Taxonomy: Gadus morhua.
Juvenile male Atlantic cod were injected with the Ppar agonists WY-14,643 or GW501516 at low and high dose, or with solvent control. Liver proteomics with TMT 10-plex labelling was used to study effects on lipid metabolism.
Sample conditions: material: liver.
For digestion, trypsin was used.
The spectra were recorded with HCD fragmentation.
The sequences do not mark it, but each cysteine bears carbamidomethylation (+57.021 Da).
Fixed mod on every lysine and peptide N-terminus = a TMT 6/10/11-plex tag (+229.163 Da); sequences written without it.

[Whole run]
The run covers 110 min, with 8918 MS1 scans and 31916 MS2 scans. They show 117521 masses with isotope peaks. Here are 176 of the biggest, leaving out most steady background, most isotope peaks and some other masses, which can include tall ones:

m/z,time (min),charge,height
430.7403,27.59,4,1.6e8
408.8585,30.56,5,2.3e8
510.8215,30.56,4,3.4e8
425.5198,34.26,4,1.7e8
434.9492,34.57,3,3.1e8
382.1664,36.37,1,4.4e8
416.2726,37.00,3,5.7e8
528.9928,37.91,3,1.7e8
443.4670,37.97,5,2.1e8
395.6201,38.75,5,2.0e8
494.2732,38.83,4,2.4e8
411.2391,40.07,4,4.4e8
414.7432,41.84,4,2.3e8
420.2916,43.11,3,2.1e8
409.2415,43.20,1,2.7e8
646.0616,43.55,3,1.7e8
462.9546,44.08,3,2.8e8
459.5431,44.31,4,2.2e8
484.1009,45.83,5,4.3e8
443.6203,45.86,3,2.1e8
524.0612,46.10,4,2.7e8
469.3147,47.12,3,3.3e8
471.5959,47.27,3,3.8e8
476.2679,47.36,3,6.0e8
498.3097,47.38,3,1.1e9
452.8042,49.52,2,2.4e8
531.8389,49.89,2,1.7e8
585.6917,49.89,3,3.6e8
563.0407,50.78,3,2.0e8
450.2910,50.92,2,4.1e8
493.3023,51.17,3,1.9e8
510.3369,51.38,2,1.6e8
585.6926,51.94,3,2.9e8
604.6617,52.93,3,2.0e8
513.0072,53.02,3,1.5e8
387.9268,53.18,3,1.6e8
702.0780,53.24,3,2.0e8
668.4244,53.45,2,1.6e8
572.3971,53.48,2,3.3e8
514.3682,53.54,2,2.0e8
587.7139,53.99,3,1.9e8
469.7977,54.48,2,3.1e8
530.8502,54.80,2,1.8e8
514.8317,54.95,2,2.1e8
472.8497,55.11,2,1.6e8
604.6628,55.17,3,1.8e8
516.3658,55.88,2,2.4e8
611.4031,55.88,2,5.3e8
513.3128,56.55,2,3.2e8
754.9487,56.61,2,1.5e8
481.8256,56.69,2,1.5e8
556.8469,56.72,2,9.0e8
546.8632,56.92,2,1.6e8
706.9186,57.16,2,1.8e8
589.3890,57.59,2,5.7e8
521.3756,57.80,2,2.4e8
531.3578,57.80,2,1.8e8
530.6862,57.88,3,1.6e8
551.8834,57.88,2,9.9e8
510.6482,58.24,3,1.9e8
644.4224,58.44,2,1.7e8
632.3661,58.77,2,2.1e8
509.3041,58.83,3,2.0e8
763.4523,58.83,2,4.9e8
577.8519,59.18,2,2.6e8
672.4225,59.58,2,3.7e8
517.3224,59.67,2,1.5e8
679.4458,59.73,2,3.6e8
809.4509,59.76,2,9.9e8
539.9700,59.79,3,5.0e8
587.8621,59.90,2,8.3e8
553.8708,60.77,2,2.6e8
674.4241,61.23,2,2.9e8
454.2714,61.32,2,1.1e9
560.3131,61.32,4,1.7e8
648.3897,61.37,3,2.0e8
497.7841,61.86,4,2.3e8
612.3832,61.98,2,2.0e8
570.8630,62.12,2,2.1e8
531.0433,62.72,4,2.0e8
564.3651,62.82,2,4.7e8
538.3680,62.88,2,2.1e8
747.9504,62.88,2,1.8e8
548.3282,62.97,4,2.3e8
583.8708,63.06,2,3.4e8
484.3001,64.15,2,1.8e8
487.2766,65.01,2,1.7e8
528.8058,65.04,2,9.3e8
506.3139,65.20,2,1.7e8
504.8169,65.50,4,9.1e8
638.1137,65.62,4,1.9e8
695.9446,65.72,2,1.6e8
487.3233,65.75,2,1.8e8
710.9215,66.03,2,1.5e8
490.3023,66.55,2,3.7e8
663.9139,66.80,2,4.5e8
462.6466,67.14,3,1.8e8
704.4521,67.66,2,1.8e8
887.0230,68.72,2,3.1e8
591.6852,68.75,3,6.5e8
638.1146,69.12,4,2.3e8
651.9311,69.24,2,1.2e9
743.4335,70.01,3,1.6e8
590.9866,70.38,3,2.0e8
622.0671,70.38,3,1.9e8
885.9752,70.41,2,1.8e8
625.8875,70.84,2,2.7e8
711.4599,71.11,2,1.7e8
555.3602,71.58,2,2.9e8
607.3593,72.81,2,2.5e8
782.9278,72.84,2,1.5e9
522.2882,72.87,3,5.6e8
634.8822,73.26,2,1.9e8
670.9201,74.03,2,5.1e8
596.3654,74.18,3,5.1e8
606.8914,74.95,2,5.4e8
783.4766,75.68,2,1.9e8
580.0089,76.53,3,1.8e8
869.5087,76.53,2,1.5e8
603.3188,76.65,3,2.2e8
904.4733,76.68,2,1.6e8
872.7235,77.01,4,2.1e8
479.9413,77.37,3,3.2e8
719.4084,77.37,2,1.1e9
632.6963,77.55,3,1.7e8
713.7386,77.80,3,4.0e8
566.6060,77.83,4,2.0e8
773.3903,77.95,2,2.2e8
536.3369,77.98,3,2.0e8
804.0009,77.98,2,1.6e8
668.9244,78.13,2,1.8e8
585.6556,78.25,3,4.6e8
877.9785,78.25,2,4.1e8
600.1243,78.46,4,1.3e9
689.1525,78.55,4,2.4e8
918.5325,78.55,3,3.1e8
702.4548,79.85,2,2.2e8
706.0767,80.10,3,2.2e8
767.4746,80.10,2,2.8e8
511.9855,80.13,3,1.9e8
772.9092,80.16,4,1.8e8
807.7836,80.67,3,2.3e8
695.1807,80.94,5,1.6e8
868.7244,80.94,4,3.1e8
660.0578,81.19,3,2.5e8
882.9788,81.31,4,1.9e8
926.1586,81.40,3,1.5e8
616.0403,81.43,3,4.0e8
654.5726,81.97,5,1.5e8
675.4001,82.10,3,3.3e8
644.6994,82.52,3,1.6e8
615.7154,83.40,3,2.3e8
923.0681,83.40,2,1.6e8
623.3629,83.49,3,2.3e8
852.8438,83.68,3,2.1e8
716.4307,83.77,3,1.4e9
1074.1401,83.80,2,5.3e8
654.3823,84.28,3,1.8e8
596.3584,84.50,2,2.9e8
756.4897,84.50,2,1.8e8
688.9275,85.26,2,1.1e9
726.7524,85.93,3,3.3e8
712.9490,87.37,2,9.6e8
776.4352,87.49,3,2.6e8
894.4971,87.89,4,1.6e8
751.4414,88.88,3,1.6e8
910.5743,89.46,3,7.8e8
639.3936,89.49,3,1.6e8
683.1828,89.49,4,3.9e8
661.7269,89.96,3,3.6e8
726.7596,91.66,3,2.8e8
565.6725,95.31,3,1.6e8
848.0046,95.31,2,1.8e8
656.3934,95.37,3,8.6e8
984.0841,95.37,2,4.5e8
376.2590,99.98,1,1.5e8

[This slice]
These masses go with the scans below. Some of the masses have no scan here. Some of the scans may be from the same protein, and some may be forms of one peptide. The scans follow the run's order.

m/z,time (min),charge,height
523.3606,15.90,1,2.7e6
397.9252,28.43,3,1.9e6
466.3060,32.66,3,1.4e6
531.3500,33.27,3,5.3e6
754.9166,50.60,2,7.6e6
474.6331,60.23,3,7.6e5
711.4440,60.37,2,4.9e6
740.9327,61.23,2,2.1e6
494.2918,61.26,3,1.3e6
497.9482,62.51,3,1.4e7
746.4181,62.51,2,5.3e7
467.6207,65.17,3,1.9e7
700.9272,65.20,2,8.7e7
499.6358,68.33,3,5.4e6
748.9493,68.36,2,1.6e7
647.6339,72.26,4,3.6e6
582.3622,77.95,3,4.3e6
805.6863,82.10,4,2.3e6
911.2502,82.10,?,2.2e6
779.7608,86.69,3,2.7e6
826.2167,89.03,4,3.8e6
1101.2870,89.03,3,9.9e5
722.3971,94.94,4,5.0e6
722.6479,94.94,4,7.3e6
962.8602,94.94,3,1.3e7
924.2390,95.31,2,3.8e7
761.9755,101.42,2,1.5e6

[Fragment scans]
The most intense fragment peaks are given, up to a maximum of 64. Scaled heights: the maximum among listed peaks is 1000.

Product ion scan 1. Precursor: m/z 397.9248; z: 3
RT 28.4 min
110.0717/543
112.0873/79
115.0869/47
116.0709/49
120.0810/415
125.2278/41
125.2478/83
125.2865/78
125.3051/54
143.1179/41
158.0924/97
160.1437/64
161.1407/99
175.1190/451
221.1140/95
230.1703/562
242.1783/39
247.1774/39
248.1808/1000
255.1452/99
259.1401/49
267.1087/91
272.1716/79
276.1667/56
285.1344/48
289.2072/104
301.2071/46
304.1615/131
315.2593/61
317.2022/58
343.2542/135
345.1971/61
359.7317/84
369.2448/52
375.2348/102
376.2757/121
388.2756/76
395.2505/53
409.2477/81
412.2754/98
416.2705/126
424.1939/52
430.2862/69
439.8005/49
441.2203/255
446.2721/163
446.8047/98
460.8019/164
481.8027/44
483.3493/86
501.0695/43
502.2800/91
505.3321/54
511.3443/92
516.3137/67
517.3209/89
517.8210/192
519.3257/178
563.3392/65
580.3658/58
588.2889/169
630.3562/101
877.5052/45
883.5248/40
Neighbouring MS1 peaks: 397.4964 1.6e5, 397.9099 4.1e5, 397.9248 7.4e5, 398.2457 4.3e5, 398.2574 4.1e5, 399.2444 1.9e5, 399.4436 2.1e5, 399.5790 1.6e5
Peptide call: unidentified

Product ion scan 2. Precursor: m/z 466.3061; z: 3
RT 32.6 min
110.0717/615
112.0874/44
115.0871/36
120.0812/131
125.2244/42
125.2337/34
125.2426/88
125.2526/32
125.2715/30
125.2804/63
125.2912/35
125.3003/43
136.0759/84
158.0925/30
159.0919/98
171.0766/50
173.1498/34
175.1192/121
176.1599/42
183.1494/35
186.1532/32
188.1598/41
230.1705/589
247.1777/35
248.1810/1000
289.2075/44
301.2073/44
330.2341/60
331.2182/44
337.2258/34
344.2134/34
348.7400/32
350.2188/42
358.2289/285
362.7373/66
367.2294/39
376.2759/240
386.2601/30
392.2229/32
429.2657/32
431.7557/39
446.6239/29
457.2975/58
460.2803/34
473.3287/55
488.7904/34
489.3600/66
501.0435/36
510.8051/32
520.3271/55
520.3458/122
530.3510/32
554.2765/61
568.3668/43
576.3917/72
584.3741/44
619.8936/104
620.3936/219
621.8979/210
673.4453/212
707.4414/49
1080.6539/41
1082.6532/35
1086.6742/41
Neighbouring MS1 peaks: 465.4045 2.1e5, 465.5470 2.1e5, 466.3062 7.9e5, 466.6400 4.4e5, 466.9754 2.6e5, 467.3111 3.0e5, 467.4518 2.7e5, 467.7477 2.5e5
Peptide call: QPLRPSLK
Probability correct: 0.95
Peak assignments: [(376.2759, "y1"), (489.3600, "y2"), (576.3917, "y3"), (673.4453, "y4"), (337.2258, "y4^2"), (520.3458, "y7^2"), (358.2289, "b1"), (568.3668, "b3"), (362.7373, "b4^2"), (707.4414, "b4-NH3"), (330.2341, "a1"), (112.0874, "Imm-R-NH3"), (230.1705, "tag ion")]

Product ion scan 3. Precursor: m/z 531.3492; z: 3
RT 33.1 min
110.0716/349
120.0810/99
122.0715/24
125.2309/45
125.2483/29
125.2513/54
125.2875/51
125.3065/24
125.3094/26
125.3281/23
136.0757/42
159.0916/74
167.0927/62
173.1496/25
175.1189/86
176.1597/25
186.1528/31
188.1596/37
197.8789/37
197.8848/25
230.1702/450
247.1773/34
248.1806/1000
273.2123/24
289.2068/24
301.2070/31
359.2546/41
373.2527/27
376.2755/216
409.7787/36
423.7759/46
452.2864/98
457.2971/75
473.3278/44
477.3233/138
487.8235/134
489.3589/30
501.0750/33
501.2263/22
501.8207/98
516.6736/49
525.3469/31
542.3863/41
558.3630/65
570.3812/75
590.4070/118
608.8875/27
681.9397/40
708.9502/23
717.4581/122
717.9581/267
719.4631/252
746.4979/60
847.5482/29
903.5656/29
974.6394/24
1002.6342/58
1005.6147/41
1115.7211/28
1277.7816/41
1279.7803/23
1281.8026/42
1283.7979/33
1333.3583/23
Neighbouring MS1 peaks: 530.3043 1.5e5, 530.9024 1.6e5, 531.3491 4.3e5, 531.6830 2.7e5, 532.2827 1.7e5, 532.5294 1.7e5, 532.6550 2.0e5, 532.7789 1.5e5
Peptide call: KGTTGVLTK
Probability correct: 0.99
Peak assignments: [(376.2755, "y1"), (477.3233, "y2"), (590.4070, "y3"), (746.4979, "y5"), (847.5482, "y6"), (1005.6147, "y8"), (373.2527, "b3^2"), (423.7759, "b4^2"), (903.5656, "b5"), (452.2864, "b5^2"), (1002.6342, "b6"), (501.8207, "b6^2"), (1115.7211, "b7"), (558.3630, "b7^2"), (608.8875, "b8^2"), (974.6394, "a6"), (525.3469, "precursor-H2O^3"), (230.1702, "tag ion")]

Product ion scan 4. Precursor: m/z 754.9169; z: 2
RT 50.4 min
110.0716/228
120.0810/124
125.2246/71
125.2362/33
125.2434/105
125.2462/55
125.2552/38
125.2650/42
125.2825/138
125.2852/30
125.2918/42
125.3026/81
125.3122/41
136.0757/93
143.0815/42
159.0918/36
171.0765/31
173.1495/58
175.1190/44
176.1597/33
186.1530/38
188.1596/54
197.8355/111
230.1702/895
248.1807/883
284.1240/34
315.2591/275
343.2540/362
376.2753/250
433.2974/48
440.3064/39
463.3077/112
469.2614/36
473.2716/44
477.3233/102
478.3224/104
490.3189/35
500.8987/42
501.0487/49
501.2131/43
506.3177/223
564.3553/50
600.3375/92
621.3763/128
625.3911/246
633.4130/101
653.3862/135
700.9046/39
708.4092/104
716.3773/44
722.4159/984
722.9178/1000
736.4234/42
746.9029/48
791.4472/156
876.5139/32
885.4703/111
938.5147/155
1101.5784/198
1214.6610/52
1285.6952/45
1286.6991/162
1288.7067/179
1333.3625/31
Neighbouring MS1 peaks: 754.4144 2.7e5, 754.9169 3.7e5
Peptide call: IYFM(+15.99)SGTSK isolated at M+1
Probability correct: 0.99
Peak assignments: [(376.2753, "y1"), (463.3077, "y2"), (564.3553, "y3"), (621.3763, "y4"), (708.4092, "y5"), (343.2540, "b1"), (506.3177, "b2"), (653.3862, "b3"), (791.4472, "y6-CH4SO"), (938.5147, "y7-CH4SO"), (1101.5784, "y8-CH4SO"), (736.4234, "b4-CH4SO"), (315.2591, "a1"), (478.3224, "a2"), (625.3911, "a3"), (722.4159, "precursor-CH4SO^2"), (120.0810, "Imm-F"), (136.0757, "Imm-Y"), (230.1702, "tag ion"), (722.9178, "precursor-CH4SO^2 M+1")]

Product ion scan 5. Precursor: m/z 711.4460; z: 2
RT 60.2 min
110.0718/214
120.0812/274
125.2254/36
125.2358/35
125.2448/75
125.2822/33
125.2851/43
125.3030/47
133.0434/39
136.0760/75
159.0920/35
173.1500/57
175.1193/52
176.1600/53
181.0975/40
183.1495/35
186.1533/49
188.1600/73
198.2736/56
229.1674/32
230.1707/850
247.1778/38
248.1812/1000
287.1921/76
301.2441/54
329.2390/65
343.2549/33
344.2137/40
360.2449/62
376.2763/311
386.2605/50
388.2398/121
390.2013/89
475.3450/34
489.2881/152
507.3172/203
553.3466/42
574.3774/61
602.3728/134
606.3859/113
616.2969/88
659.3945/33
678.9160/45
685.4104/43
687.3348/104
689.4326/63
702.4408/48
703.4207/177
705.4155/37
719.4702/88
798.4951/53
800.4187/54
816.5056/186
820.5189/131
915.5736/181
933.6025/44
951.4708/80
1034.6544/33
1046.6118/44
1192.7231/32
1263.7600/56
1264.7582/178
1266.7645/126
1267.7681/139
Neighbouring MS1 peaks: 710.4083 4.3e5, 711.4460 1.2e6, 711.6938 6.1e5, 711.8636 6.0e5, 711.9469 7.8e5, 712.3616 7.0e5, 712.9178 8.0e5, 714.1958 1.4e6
Peptide call: GTTITLVMK
Probability correct: 0.99
Peak assignments: [(376.2763, "y1"), (507.3172, "y2"), (606.3859, "y3"), (719.4702, "y4"), (820.5189, "y5"), (933.6025, "y6"), (1034.6544, "y7"), (287.1921, "b1"), (388.2398, "b2"), (489.2881, "b3"), (602.3728, "b4"), (703.4207, "b5"), (816.5056, "b6"), (915.5736, "b7"), (1046.6118, "b8"), (685.4104, "b5-H2O"), (798.4951, "b6-H2O"), (574.3774, "a4"), (702.4408, "precursor-H2O^2"), (230.1707, "tag ion")]

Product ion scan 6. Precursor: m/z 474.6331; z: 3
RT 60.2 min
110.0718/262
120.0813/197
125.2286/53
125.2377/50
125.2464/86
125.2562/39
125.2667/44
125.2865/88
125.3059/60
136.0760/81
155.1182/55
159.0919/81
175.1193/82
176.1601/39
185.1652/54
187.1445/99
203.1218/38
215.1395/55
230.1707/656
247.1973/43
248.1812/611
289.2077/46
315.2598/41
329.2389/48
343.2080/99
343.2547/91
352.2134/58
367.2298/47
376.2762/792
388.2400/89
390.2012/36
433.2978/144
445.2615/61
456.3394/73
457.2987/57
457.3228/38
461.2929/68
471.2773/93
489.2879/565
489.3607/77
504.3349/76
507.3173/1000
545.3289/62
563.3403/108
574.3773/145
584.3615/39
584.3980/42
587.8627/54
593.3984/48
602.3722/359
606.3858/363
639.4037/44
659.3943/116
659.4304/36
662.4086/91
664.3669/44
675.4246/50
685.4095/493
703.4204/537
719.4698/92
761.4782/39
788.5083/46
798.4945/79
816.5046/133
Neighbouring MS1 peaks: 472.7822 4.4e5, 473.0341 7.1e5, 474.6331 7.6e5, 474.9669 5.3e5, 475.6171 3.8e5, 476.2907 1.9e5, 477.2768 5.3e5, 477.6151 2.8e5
The same neutral mass as scan 5, at another charge and at about the same time. Shared peaks include scan 5's b3, b4, b5, b6, y1, y2, y3 and y4.
Peptide call: GTTITLVMK
Probability correct: 0.99
Peak assignments: [(376.2762, "y1"), (507.3173, "y2"), (606.3858, "y3"), (719.4698, "y4"), (388.2400, "b2"), (489.2879, "b3"), (602.3722, "b4"), (703.4204, "b5"), (816.5046, "b6"), (471.2773, "b3-H2O"), (584.3615, "b4-H2O"), (685.4095, "b5-H2O"), (798.4945, "b6-H2O"), (461.2929, "a3"), (574.3773, "a4"), (675.4246, "a5"), (788.5083, "a6"), (187.1445, "internal-TI-CO"), (215.1395, "internal-TI"), (230.1707, "tag ion")]

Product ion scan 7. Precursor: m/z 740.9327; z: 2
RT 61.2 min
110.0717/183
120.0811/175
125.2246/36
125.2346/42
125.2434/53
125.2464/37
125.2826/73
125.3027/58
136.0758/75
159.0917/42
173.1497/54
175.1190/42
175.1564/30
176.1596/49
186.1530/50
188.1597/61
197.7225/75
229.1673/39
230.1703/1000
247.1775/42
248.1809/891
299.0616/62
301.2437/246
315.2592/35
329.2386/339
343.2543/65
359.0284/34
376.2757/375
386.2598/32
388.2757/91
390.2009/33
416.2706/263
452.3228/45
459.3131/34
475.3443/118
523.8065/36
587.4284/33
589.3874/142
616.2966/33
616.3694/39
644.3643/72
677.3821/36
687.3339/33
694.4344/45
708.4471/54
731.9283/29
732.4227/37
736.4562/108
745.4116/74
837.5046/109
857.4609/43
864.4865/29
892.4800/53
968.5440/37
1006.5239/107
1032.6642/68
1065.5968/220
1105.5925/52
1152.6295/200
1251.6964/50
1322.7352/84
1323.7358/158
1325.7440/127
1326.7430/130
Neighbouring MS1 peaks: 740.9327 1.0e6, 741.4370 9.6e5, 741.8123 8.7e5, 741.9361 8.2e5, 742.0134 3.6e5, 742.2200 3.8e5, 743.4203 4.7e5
Peptide call: VSPMTFNVK
Probability correct: 0.99
Peak assignments: [(376.2757, "y1"), (475.3443, "y2"), (589.3874, "y3"), (736.4562, "y4"), (837.5046, "y5"), (968.5440, "y6"), (1065.5968, "y7"), (1152.6295, "y8"), (329.2386, "b1"), (416.2706, "b2"), (644.3643, "b4"), (745.4116, "b5"), (892.4800, "b6"), (1006.5239, "b7"), (1105.5925, "b8"), (301.2437, "a1"), (388.2757, "a2"), (616.3694, "a4"), (864.4865, "a6"), (731.9283, "precursor-H2O^2"), (732.4227, "precursor-NH3^2"), (120.0811, "Imm-F"), (230.1703, "tag ion")]

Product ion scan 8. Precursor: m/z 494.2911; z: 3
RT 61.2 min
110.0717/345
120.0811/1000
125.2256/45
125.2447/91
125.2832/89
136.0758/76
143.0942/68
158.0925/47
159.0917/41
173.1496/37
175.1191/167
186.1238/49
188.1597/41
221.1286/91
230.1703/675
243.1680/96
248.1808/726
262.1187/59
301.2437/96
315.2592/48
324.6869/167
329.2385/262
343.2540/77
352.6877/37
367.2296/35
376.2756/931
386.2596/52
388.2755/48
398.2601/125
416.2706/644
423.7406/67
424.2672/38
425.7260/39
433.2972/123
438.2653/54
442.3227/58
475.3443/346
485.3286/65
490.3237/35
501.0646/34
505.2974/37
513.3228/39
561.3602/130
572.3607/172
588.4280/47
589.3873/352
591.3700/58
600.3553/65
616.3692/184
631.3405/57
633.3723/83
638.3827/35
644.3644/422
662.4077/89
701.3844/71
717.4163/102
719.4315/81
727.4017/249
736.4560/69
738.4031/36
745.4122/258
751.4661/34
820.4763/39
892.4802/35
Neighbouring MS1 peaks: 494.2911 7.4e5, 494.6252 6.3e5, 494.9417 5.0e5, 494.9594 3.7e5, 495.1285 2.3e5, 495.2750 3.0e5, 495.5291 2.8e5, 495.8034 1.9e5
The same neutral mass as scan 7, in a different charge state and at about the same time. Shared peaks include that scan's b2, b4, b5, b6, y1, y2, y3 and y4.
Peptide call: VSPMTFNVK
Probability correct: 0.99
Peak assignments: [(376.2756, "y1"), (475.3443, "y2"), (589.3873, "y3"), (736.4560, "y4"), (329.2385, "b1"), (416.2706, "b2"), (513.3228, "b3"), (644.3644, "b4"), (745.4122, "b5"), (892.4802, "b6"), (572.3607, "y3-NH3"), (719.4315, "y4-NH3"), (820.4763, "y5-NH3"), (398.2601, "b2-H2O"), (727.4017, "b5-H2O"), (301.2437, "a1"), (388.2755, "a2"), (485.3286, "a3"), (616.3692, "a4"), (717.4163, "a5"), (262.1187, "internal-FN"), (120.0811, "Imm-F"), (230.1703, "tag ion")]

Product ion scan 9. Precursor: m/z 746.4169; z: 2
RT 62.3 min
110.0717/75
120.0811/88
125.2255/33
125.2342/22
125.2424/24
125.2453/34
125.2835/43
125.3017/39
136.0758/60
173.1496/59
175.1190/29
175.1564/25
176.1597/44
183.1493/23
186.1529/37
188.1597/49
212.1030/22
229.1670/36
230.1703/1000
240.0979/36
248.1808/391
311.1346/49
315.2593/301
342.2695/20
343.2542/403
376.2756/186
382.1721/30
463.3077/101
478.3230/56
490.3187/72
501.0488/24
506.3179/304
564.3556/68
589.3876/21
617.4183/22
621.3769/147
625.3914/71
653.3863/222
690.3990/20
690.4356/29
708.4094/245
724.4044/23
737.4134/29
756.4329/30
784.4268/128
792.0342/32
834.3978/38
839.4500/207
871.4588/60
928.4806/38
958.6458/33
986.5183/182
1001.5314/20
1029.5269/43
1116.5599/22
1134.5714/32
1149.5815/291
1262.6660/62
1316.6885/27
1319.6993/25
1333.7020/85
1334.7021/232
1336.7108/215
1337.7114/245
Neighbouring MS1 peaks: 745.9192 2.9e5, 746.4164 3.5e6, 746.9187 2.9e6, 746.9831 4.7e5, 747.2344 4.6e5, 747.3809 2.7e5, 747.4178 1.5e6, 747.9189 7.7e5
Peptide call: IYFMSGTSK
Probability correct: 0.99
Peak assignments: [(376.2756, "y1"), (463.3077, "y2"), (564.3556, "y3"), (621.3769, "y4"), (708.4094, "y5"), (839.4500, "y6"), (986.5183, "y7"), (1149.5815, "y8"), (343.2542, "b1"), (506.3179, "b2"), (653.3863, "b3"), (784.4268, "b4"), (871.4588, "b5"), (928.4806, "b6"), (1029.5269, "b7"), (1116.5599, "b8"), (690.3990, "y5-H2O"), (315.2593, "a1"), (478.3230, "a2"), (625.3914, "a3"), (756.4329, "a4"), (1001.5314, "a7"), (737.4134, "precursor-H2O^2"), (120.0811, "Imm-F"), (136.0758, "Imm-Y"), (230.1703, "tag ion")]

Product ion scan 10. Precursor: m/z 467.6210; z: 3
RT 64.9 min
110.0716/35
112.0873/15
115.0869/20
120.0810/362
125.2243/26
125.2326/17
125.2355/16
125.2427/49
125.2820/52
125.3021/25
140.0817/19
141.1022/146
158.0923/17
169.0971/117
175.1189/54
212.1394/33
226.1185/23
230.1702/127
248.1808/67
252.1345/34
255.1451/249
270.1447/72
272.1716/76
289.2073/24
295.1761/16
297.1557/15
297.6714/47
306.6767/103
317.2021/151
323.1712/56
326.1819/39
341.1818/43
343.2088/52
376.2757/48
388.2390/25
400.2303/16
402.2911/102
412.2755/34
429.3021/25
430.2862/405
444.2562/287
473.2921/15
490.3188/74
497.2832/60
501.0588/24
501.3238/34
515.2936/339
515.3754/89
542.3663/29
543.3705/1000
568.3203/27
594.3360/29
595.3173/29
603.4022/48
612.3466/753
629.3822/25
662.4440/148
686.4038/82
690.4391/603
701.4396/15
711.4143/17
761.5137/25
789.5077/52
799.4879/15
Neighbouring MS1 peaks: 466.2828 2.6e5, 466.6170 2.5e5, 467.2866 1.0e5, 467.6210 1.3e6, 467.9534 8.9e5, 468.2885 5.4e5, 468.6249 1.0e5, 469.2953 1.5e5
Peptide call: SILFVPATAPR
Probability correct: 0.99
Peak assignments: [(175.1189, "y1"), (272.1716, "y2"), (343.2088, "y3"), (444.2562, "y4"), (515.2936, "y5"), (612.3466, "y6"), (306.6767, "y6^2"), (711.4143, "y7"), (317.2021, "b1"), (430.2862, "b2"), (543.3705, "b3"), (690.4391, "b4"), (789.5077, "b5"), (158.0923, "y1-NH3"), (255.1451, "y2-NH3"), (326.1819, "y3-NH3"), (497.2832, "y5-H2O"), (594.3360, "y6-H2O"), (595.3173, "y6-NH3"), (297.6714, "y6-H2O^2"), (412.2755, "b2-H2O"), (289.2073, "a1"), (402.2911, "a2"), (515.3754, "a3"), (662.4440, "a4"), (761.5137, "a5"), (141.1022, "internal-PA-CO"), (169.0971, "internal-PA"), (252.1345, "internal-PAT-H2O"), (270.1447, "internal-PAT"), (341.1818, "internal-PATA"), (112.0873, "Imm-R-NH3"), (120.0810, "Imm-F"), (230.1702, "tag ion")]

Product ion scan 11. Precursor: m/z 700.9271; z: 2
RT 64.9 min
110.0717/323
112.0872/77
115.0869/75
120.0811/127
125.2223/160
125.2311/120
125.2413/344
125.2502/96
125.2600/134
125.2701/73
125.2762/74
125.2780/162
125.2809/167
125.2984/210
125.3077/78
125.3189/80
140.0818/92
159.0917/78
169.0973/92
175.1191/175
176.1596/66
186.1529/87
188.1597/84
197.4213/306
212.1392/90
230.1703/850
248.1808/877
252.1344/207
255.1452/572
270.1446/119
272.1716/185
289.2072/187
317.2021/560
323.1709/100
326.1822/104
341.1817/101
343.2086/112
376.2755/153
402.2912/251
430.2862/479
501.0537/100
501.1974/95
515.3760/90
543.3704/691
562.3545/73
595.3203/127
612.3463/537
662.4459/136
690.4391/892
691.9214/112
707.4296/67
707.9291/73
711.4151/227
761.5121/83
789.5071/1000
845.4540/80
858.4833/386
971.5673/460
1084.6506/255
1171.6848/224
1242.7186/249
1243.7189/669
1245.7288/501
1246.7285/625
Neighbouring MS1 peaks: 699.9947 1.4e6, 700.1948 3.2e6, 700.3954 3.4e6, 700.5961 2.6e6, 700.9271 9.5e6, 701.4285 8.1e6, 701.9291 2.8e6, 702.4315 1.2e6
The same neutral mass as scan 10, at another charge and at about the same time. Shared peaks include scan 10's b3, b4, b5, y1, y2, y3, y6 and y7.
Peptide call: SILFVPATAPR
Probability correct: 0.99
Peak assignments: [(175.1191, "y1"), (272.1716, "y2"), (343.2086, "y3"), (612.3463, "y6"), (711.4151, "y7"), (858.4833, "y8"), (971.5673, "y9"), (1084.6506, "y10"), (317.2021, "b1"), (430.2862, "b2"), (543.3704, "b3"), (690.4391, "b4"), (789.5071, "b5"), (255.1452, "y2-NH3"), (326.1822, "y3-NH3"), (595.3203, "y6-NH3"), (289.2072, "a1"), (402.2912, "a2"), (515.3760, "a3"), (662.4459, "a4"), (761.5121, "a5"), (691.9214, "precursor-H2O^2"), (169.0973, "internal-PA"), (252.1344, "internal-PAT-H2O"), (270.1446, "internal-PAT"), (341.1817, "internal-PATA"), (112.0872, "Imm-R-NH3"), (120.0811, "Imm-F"), (230.1703, "tag ion")]

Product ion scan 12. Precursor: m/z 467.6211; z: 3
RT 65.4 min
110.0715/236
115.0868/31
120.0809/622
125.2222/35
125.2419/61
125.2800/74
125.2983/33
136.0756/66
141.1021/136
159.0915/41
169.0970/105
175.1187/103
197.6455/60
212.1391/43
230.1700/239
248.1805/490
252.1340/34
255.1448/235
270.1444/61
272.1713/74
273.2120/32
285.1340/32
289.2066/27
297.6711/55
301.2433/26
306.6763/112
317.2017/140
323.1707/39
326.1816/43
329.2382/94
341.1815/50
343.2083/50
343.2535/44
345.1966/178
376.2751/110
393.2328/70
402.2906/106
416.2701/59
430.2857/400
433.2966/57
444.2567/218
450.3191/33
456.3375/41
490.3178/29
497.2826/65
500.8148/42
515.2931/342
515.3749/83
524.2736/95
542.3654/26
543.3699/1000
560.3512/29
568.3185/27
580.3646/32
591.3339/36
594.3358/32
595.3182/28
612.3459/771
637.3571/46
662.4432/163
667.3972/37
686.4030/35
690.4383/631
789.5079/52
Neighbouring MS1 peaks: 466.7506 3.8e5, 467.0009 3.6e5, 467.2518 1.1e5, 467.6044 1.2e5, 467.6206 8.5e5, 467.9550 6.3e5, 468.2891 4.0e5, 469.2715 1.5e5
Same precursor as scan 10. The peaks in common include that scan's b5, y1, y2, y3, y4, y5, y6 and y6^2.
Peptide call: SILFVPATAPR
Probability correct: 0.99
Peak assignments: [(175.1187, "y1"), (272.1713, "y2"), (343.2083, "y3"), (444.2567, "y4"), (515.2931, "y5"), (612.3459, "y6"), (306.6763, "y6^2"), (317.2017, "b1"), (430.2857, "b2"), (543.3699, "b3"), (690.4383, "b4"), (789.5079, "b5"), (255.1448, "y2-NH3"), (326.1816, "y3-NH3"), (497.2826, "y5-H2O"), (594.3358, "y6-H2O"), (595.3182, "y6-NH3"), (297.6711, "y6-H2O^2"), (289.2066, "a1"), (402.2906, "a2"), (515.3749, "a3"), (662.4432, "a4"), (141.1021, "internal-PA-CO"), (169.0970, "internal-PA"), (252.1340, "internal-PAT-H2O"), (270.1444, "internal-PAT"), (341.1815, "internal-PATA"), (120.0809, "Imm-F"), (230.1700, "tag ion")]

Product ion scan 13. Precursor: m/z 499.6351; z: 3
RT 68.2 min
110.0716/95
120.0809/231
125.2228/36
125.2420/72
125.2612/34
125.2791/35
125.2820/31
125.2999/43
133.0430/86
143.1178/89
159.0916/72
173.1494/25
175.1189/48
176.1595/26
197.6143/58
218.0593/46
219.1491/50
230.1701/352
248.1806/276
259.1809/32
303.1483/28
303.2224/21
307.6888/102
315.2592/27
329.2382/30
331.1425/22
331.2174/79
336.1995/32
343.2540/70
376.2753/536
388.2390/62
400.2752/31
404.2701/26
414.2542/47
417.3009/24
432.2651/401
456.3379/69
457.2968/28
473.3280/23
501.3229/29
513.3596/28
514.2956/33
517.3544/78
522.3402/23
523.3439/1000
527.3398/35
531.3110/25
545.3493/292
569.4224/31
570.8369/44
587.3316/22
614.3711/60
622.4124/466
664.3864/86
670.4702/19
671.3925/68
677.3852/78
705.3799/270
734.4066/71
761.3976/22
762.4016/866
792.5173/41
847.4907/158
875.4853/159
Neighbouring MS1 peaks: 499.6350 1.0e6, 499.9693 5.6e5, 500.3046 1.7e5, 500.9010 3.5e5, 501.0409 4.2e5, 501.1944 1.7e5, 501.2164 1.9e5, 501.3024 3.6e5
Peptide call: TTICGIVFK
Probability correct: 0.99
Peak assignments: [(376.2753, "y1"), (523.3439, "y2"), (622.4124, "y3"), (792.5173, "y5"), (331.2174, "b1"), (432.2651, "b2"), (545.3493, "b3"), (705.3799, "b4"), (762.4016, "b5"), (875.4853, "b6"), (414.2542, "b2-H2O"), (527.3398, "b3-H2O"), (303.2224, "a1"), (404.2701, "a2"), (517.3544, "a3"), (677.3852, "a4"), (734.4066, "a5"), (847.4907, "a6"), (218.0593, "internal-CG"), (331.1425, "internal-ICG"), (120.0809, "Imm-F"), (133.0430, "Imm-C(cam)"), (230.1701, "tag ion")]

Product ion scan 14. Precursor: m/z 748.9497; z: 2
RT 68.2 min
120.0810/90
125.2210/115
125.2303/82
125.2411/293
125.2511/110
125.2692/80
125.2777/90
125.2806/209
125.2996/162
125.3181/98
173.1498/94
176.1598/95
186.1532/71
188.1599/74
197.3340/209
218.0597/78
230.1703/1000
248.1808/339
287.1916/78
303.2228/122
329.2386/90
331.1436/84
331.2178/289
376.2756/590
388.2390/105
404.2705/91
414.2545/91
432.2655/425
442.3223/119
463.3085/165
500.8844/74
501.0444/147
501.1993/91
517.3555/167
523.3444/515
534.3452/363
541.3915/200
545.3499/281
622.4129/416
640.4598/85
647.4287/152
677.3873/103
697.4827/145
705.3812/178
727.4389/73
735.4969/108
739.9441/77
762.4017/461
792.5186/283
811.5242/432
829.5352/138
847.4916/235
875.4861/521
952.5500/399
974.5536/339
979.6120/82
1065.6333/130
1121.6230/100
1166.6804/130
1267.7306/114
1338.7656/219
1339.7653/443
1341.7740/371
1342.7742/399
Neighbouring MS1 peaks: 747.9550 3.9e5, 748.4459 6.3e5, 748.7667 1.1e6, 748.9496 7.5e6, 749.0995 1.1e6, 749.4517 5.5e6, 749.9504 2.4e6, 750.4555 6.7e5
Same neutral mass as scan 13, at another charge and at about the same time. Shared peaks include scan 13's b3, b4, b5, b6, y1, y2, y3 and y5.
Peptide call: TTICGIVFK
Probability correct: 0.99
Peak assignments: [(376.2756, "y1"), (523.3444, "y2"), (622.4129, "y3"), (735.4969, "y4"), (792.5186, "y5"), (952.5500, "y6"), (1065.6333, "y7"), (1166.6804, "y8"), (331.2178, "b1"), (432.2655, "b2"), (545.3499, "b3"), (705.3812, "b4"), (762.4017, "b5"), (875.4861, "b6"), (974.5536, "b7"), (1121.6230, "b8"), (414.2545, "b2-H2O"), (303.2228, "a1"), (404.2705, "a2"), (517.3555, "a3"), (677.3873, "a4"), (847.4916, "a6"), (739.9441, "precursor-H2O^2"), (218.0597, "internal-CG"), (331.1436, "internal-ICG"), (120.0810, "Imm-F"), (230.1703, "tag ion")]

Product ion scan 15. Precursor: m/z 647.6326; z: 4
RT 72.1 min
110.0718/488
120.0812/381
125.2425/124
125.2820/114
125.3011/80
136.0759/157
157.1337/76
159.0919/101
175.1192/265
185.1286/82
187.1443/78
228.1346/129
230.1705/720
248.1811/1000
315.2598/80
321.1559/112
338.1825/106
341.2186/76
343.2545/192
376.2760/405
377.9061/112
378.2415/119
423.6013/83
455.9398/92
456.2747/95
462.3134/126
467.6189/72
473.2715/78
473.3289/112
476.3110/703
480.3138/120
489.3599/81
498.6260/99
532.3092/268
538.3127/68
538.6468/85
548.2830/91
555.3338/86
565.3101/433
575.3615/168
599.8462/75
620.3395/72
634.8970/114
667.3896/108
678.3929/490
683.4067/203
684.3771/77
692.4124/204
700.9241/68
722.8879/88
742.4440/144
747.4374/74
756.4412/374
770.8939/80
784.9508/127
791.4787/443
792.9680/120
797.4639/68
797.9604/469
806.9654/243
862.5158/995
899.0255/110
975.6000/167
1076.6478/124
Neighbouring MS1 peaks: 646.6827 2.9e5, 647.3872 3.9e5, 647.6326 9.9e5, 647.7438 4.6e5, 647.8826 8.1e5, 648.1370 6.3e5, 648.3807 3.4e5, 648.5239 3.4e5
Peptide call: LHNKPTFSQTIALLNIYR
Probability correct: 0.99
Peak assignments: [(175.1192, "y1"), (338.1825, "y2"), (565.3101, "y4"), (678.3929, "y5"), (791.4787, "y6"), (862.5158, "y7"), (975.6000, "y8"), (1076.6478, "y9"), (343.2545, "b1"), (480.3138, "b2"), (476.3110, "b4^2"), (575.3615, "b6^2"), (692.4124, "b8^2"), (756.4412, "b9^2"), (806.9654, "b10^2"), (538.3127, "b10^3"), (899.0255, "b12^2"), (321.1559, "y2-NH3"), (548.2830, "y4-NH3"), (683.4067, "b8-H2O^2"), (747.4374, "b9-H2O^2"), (797.9604, "b10-H2O^2"), (315.2598, "a1"), (157.1337, "internal-IA-CO"), (185.1286, "internal-IA"), (228.1346, "internal-LN"), (341.2186, "internal-LLN"), (110.0718, "Imm-H"), (120.0812, "Imm-F"), (136.0759, "Imm-Y"), (230.1705, "tag ion"), (538.6468, "b10^3 M+1")]

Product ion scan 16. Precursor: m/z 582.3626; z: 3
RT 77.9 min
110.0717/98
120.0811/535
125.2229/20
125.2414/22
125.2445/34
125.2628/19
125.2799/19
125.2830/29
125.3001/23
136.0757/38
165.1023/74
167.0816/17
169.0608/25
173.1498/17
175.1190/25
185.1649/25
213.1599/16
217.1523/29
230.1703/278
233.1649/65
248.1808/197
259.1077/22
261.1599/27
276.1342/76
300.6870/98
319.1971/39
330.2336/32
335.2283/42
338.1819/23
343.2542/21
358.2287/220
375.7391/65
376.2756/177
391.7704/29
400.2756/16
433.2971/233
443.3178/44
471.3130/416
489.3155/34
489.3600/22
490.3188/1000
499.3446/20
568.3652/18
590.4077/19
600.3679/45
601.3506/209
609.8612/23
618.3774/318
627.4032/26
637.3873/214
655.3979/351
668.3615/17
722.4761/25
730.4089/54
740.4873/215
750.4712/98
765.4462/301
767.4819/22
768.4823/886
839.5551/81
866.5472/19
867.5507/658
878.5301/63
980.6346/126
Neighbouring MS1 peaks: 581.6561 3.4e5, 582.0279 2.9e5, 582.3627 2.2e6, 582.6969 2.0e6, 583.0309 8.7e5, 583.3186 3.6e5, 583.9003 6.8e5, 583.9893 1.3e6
Peptide call: QLPSLVIFQGGK
Probability correct: 0.99
Peak assignments: [(376.2756, "y1"), (433.2971, "y2"), (217.1523, "y2^2"), (490.3188, "y3"), (618.3774, "y4"), (765.4462, "y5"), (878.5301, "y6"), (358.2287, "b1"), (471.3130, "b2"), (568.3652, "b3"), (655.3979, "b4"), (768.4823, "b5"), (867.5507, "b6"), (980.6346, "b7"), (600.3679, "y4-H2O"), (601.3506, "y4-NH3"), (637.3873, "b4-H2O"), (750.4712, "b5-H2O"), (330.2336, "a1"), (443.3178, "a2"), (627.4032, "a4"), (740.4873, "a5"), (839.5551, "a6"), (185.1649, "internal-LV-CO"), (213.1599, "internal-LV"), (233.1649, "internal-IF-CO"), (261.1599, "internal-IF"), (276.1342, "internal-FQ"), (120.0811, "Imm-F"), (230.1703, "tag ion")]

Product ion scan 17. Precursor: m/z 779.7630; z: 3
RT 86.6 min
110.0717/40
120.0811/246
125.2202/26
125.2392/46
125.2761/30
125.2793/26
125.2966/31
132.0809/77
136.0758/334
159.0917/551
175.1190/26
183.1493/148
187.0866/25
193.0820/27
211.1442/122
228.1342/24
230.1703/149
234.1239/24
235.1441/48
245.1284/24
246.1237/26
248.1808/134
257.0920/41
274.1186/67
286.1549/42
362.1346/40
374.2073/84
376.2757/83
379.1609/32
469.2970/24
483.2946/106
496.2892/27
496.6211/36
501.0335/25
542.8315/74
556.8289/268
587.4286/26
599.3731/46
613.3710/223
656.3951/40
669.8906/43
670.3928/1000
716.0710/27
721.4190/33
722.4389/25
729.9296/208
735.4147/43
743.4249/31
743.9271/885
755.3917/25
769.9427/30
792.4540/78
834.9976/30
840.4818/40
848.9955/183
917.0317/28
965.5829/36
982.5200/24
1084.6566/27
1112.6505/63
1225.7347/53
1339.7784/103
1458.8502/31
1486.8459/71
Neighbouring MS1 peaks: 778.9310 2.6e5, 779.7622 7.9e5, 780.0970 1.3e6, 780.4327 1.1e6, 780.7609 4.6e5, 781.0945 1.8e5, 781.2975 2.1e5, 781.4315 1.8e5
Peptide call: KYSQFINFPIYVWSS
Probability correct: 0.99
Peak assignments: [(193.0820, "y2"), (379.1609, "y3"), (587.4286, "b1"), (965.5829, "b4"), (483.2946, "b4^2"), (1112.6505, "b5"), (556.8289, "b5^2"), (1225.7347, "b6"), (613.3710, "b6^2"), (1339.7784, "b7"), (670.3928, "b7^2"), (1486.8459, "b8"), (743.9271, "b8^2"), (792.4540, "b9^2"), (848.9955, "b10^2"), (735.4147, "b8-NH3^2"), (840.4818, "b10-NH3^2"), (1084.6566, "a5"), (1458.8502, "a8"), (183.1493, "internal-PI-CO"), (211.1442, "internal-PI"), (228.1342, "internal-IN"), (245.1284, "internal-FP"), (246.1237, "internal-WS-CO"), (274.1186, "internal-WS"), (286.1549, "internal-VW"), (374.2073, "internal-PIY"), (120.0811, "Imm-F"), (136.0758, "Imm-Y"), (159.0917, "Imm-W"), (230.1703, "tag ion")]

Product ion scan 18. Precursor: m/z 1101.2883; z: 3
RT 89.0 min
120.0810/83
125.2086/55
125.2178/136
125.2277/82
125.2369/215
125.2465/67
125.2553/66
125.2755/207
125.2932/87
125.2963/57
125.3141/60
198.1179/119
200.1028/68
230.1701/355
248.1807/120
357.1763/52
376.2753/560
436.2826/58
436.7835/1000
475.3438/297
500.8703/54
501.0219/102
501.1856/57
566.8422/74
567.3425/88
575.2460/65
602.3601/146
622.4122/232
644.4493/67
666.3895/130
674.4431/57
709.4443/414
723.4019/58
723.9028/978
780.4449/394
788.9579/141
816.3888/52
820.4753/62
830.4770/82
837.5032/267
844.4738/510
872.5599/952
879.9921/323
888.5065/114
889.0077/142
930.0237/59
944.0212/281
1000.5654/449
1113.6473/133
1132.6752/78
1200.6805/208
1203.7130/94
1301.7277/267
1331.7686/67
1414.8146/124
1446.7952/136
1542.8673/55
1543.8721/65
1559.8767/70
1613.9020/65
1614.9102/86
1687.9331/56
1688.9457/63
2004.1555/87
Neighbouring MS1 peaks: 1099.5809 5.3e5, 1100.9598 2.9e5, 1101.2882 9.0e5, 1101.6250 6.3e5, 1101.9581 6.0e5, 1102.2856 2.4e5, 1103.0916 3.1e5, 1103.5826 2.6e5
Peptide call: GKLDPYAQDLQAQLTSLYQSFVK isolated at M+1
Probability correct: 0.99
Peak assignments: [(376.2753, "y1"), (475.3438, "y2"), (622.4122, "y3"), (709.4443, "y4"), (837.5032, "y5"), (1000.5654, "y6"), (1113.6473, "y7"), (1200.6805, "y8"), (1301.7277, "y9"), (1414.8146, "y10"), (1542.8673, "y11"), (1613.9020, "y12"), (644.4493, "b2"), (872.5599, "b4"), (436.7835, "b4^2"), (1132.6752, "b6"), (566.8422, "b6^2"), (1203.7130, "b7"), (602.3601, "b7^2"), (1331.7686, "b8"), (666.3895, "b8^2"), (1446.7952, "b9"), (723.9028, "b9^2"), (1559.8767, "b10"), (780.4449, "b10^2"), (1687.9331, "b11"), (844.4738, "b11^2"), (879.9921, "b12^2"), (944.0212, "b13^2"), (820.4753, "y5-NH3"), (200.1028, "internal-AQ"), (357.1763, "internal-QDL"), (575.2460, "internal-PYAQD"), (120.0810, "Imm-F"), (230.1701, "tag ion"), (567.3425, "b6^2 M+1"), (1543.8721, "y11 M+1"), (1614.9102, "y12 M+1"), (1688.9457, "b11 M+1")]

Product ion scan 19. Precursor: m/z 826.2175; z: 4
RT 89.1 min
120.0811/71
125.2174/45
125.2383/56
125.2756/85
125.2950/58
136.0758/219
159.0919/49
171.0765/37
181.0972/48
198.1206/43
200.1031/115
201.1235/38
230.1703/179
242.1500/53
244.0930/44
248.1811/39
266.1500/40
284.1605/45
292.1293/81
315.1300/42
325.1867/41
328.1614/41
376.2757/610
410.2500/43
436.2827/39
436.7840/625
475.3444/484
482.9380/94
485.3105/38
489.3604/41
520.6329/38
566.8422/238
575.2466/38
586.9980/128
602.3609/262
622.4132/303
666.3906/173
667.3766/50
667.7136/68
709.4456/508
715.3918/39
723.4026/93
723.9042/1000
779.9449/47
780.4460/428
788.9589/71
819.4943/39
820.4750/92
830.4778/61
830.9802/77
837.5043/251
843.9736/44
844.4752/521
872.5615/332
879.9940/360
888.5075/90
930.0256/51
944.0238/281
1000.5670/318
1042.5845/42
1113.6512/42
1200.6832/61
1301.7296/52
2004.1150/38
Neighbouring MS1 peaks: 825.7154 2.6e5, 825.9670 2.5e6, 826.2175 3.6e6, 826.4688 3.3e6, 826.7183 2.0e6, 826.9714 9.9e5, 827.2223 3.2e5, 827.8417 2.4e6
Peptide call: GKLDPYAQDLQAQLTSLYQSFVK isolated at M+1
Probability correct: 0.99
Peak assignments: [(376.2757, "y1"), (475.3444, "y2"), (622.4132, "y3"), (709.4456, "y4"), (837.5043, "y5"), (1000.5670, "y6"), (1113.6512, "y7"), (1200.6832, "y8"), (1301.7296, "y9"), (872.5615, "b4"), (436.7840, "b4^2"), (485.3105, "b5^2"), (566.8422, "b6^2"), (602.3609, "b7^2"), (666.3906, "b8^2"), (723.9042, "b9^2"), (780.4460, "b10^2"), (844.4752, "b11^2"), (879.9940, "b12^2"), (944.0238, "b13^2"), (819.4943, "y5-H2O"), (820.4750, "y5-NH3"), (410.2500, "y5-H2O^2"), (715.3918, "b9-NH3^2"), (1042.5845, "b15-NH3^2"), (200.1031, "internal-AQ"), (201.1235, "internal-SL"), (242.1500, "internal-LQ"), (244.0930, "internal-QD"), (292.1293, "internal-YQ"), (315.1300, "internal-AQD"), (328.1614, "internal-QAQ"), (575.2466, "internal-PYAQD"), (120.0811, "Imm-F"), (136.0758, "Imm-Y"), (230.1703, "tag ion")]

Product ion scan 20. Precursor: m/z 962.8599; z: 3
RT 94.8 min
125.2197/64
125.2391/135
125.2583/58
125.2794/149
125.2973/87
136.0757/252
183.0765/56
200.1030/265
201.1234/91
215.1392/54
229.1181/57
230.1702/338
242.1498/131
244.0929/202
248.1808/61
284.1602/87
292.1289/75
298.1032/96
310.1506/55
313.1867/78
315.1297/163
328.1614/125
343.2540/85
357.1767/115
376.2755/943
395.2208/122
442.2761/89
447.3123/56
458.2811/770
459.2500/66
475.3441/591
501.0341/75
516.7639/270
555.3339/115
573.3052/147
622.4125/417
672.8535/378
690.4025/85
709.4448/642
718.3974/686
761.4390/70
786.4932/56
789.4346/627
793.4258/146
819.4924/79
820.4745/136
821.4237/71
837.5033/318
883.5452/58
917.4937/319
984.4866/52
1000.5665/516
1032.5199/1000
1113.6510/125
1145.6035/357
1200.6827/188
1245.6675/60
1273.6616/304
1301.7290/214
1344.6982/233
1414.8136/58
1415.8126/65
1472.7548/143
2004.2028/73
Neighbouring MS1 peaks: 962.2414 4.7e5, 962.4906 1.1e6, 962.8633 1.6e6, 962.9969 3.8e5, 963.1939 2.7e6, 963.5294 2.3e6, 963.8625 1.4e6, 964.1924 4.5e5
Peptide call: LDPYAQDLQAQLTSLYQSFVK
Probability correct: 0.99
Peak assignments: [(376.2755, "y1"), (475.3441, "y2"), (622.4125, "y3"), (709.4448, "y4"), (837.5033, "y5"), (1000.5665, "y6"), (1113.6510, "y7"), (1200.6827, "y8"), (1301.7290, "y9"), (1414.8136, "y10"), (343.2540, "b1"), (458.2811, "b2"), (555.3339, "b3"), (718.3974, "b4"), (789.4346, "b5"), (917.4937, "b6"), (1032.5199, "b7"), (1145.6035, "b8"), (1273.6616, "b9"), (1344.6982, "b10"), (1472.7548, "b11"), (819.4924, "y5-H2O"), (820.4745, "y5-NH3"), (690.4025, "a4"), (761.4390, "a5"), (1245.6675, "a9"), (200.1030, "internal-AQ"), (201.1234, "internal-SL"), (215.1392, "internal-LT"), (229.1181, "internal-DL"), (242.1498, "internal-LQ"), (244.0929, "internal-QD"), (292.1289, "internal-YQ"), (313.1867, "internal-LQA"), (315.1297, "internal-AQD"), (328.1614, "internal-QAQ"), (357.1767, "internal-QDL"), (136.0757, "Imm-Y"), (230.1702, "tag ion"), (1415.8126, "y10 M+1")]

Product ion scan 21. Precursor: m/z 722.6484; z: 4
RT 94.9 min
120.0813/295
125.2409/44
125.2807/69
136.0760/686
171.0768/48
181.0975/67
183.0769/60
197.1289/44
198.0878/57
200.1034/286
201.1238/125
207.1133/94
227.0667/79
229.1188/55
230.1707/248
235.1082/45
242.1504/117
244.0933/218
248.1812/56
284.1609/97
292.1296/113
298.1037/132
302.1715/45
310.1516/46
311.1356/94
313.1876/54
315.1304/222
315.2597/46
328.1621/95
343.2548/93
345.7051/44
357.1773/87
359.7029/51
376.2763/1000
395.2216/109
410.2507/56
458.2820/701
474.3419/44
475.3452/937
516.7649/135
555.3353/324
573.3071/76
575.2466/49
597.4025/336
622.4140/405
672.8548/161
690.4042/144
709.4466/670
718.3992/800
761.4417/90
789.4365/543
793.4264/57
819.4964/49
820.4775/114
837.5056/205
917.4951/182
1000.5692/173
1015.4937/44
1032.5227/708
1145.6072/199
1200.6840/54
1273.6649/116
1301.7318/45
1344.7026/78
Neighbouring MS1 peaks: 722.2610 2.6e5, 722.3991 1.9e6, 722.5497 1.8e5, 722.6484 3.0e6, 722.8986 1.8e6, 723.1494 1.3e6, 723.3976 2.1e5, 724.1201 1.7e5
Peptide call: LDPYAQDLQAQLTSLYQSFVK isolated at M+1
Probability correct: 0.99
Peak assignments: [(376.2763, "y1"), (475.3452, "y2"), (622.4140, "y3"), (709.4466, "y4"), (837.5056, "y5"), (1000.5692, "y6"), (1200.6840, "y8"), (1301.7318, "y9"), (343.2548, "b1"), (458.2820, "b2"), (555.3353, "b3"), (718.3992, "b4"), (789.4365, "b5"), (917.4951, "b6"), (1032.5227, "b7"), (1145.6072, "b8"), (1273.6649, "b9"), (1344.7026, "b10"), (819.4964, "y5-H2O"), (820.4775, "y5-NH3"), (410.2507, "y5-H2O^2"), (1015.4937, "b7-NH3"), (315.2597, "a1"), (690.4042, "a4"), (761.4417, "a5"), (200.1034, "internal-AQ"), (201.1238, "internal-SL"), (207.1133, "internal-YA-CO"), (229.1188, "internal-DL"), (235.1082, "internal-YA"), (242.1504, "internal-LQ"), (244.0933, "internal-QD"), (284.1609, "internal-LTS-H2O"), (292.1296, "internal-YQ"), (302.1715, "internal-LTS"), (313.1876, "internal-LQA"), (315.1304, "internal-AQD"), (328.1621, "internal-QAQ"), (357.1773, "internal-QDL"), (575.2466, "internal-PYAQD"), (120.0813, "Imm-F"), (136.0760, "Imm-Y"), (230.1707, "tag ion")]

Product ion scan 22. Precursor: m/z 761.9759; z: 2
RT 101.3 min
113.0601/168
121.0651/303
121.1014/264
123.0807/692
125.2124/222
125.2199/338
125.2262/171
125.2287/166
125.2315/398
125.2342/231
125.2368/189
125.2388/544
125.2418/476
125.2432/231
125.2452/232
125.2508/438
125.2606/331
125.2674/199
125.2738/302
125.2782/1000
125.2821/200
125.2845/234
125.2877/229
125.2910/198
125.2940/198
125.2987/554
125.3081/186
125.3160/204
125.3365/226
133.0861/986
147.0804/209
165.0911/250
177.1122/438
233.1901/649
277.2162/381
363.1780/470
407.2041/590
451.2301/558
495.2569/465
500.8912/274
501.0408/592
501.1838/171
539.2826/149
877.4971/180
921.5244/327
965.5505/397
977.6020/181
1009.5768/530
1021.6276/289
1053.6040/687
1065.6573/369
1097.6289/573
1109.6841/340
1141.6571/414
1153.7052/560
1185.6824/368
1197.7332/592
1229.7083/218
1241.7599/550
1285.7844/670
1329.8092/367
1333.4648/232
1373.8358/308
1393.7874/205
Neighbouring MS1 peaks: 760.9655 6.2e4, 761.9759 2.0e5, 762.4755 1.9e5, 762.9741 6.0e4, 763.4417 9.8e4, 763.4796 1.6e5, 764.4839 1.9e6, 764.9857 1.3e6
Peptide call: not identified

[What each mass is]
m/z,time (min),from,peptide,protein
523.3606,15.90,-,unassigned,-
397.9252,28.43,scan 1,unassigned,-
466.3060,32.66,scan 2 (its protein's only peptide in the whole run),QPLRPSLK,rhbdf2 (rests on one peptide)
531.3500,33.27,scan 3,KGTTGVLTK,PSMB7
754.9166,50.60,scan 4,IYFM(+15.99)SGTSK isolated at M+1,Histidine kinase/HSP90-like ATPase domain-containing protein (A0A8C4ZWY8)
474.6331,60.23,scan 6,GTTITLVMK,Histidine kinase/HSP90-like ATPase domain-containing protein (A0A8C4ZWY8)
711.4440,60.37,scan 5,GTTITLVMK,Histidine kinase/HSP90-like ATPase domain-containing protein (A0A8C4ZWY8)
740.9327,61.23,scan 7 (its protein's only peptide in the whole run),VSPMTFNVK,CAVIN2 (rests on one peptide)
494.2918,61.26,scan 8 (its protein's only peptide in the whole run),VSPMTFNVK,CAVIN2 (rests on one peptide)
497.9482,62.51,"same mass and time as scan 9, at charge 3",IYFMSGTSK,Histidine kinase/HSP90-like ATPase domain-containing protein (A0A8C4ZWY8)
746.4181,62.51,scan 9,IYFMSGTSK,Histidine kinase/HSP90-like ATPase domain-containing protein (A0A8C4ZWY8)
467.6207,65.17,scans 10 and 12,SILFVPATAPR,Histidine kinase/HSP90-like ATPase domain-containing protein (A0A8C4ZWY8)
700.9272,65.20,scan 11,SILFVPATAPR,Histidine kinase/HSP90-like ATPase domain-containing protein (A0A8C4ZWY8)
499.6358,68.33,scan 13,TTICGIVFK,PSMB7
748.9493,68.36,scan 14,TTICGIVFK,PSMB7
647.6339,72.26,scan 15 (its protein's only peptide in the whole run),LHNKPTFSQTIALLNIYR,Splicing factor U2AF 35 kDa subunit-like (A0A8C5BUB3) (rests on one peptide)
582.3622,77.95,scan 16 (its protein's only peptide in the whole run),QLPSLVIFQGGK,tmx2b (rests on one peptide)
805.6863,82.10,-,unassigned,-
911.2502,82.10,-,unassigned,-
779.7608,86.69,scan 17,KYSQFINFPIYVWSS,Histidine kinase/HSP90-like ATPase domain-containing protein (A0A8C4ZWY8)
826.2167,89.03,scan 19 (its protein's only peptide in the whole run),GKLDPYAQDLQAQLTSLYQSFVK isolated at M+1,Apolipoprotein A-I-like (A0A8C5F819) (rests on one peptide)
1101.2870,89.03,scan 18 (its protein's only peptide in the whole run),GKLDPYAQDLQAQLTSLYQSFVK isolated at M+1,Apolipoprotein A-I-like (A0A8C5F819) (rests on one peptide)
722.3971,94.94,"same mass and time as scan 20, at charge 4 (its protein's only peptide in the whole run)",LDPYAQDLQAQLTSLYQSFVK,Apolipoprotein A-I-like (A0A8C5F819) (rests on one peptide)
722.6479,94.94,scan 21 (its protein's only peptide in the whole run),LDPYAQDLQAQLTSLYQSFVK isolated at M+1,Apolipoprotein A-I-like (A0A8C5F819) (rests on one peptide)
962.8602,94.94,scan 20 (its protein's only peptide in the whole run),LDPYAQDLQAQLTSLYQSFVK,Apolipoprotein A-I-like (A0A8C5F819) (rests on one peptide)
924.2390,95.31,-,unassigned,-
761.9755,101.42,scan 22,unassigned,-

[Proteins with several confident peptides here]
- Scans 3, 13 and 14: 2 peptides of Proteasome subunit beta (PSMB7, A0A8C5BBS7). These scans cover residues 56-64 and 261-269 of its 289 residues.
- Scans 4, 5, 6, 9, 10, 11, 12 and 17: 4 peptides of Histidine kinase/HSP90-like ATPase domain-containing protein (A0A8C4ZWY8). These scans cover residues 244-252, 270-284, 388-398 and 540-548 of its 822 residues.
- Scans 18, 19, 20 and 21: 2 peptides of Apolipoprotein A-I-like (LOC115553333, A0A8C5F819). These scans cover residues 231-253 of its 255 residues.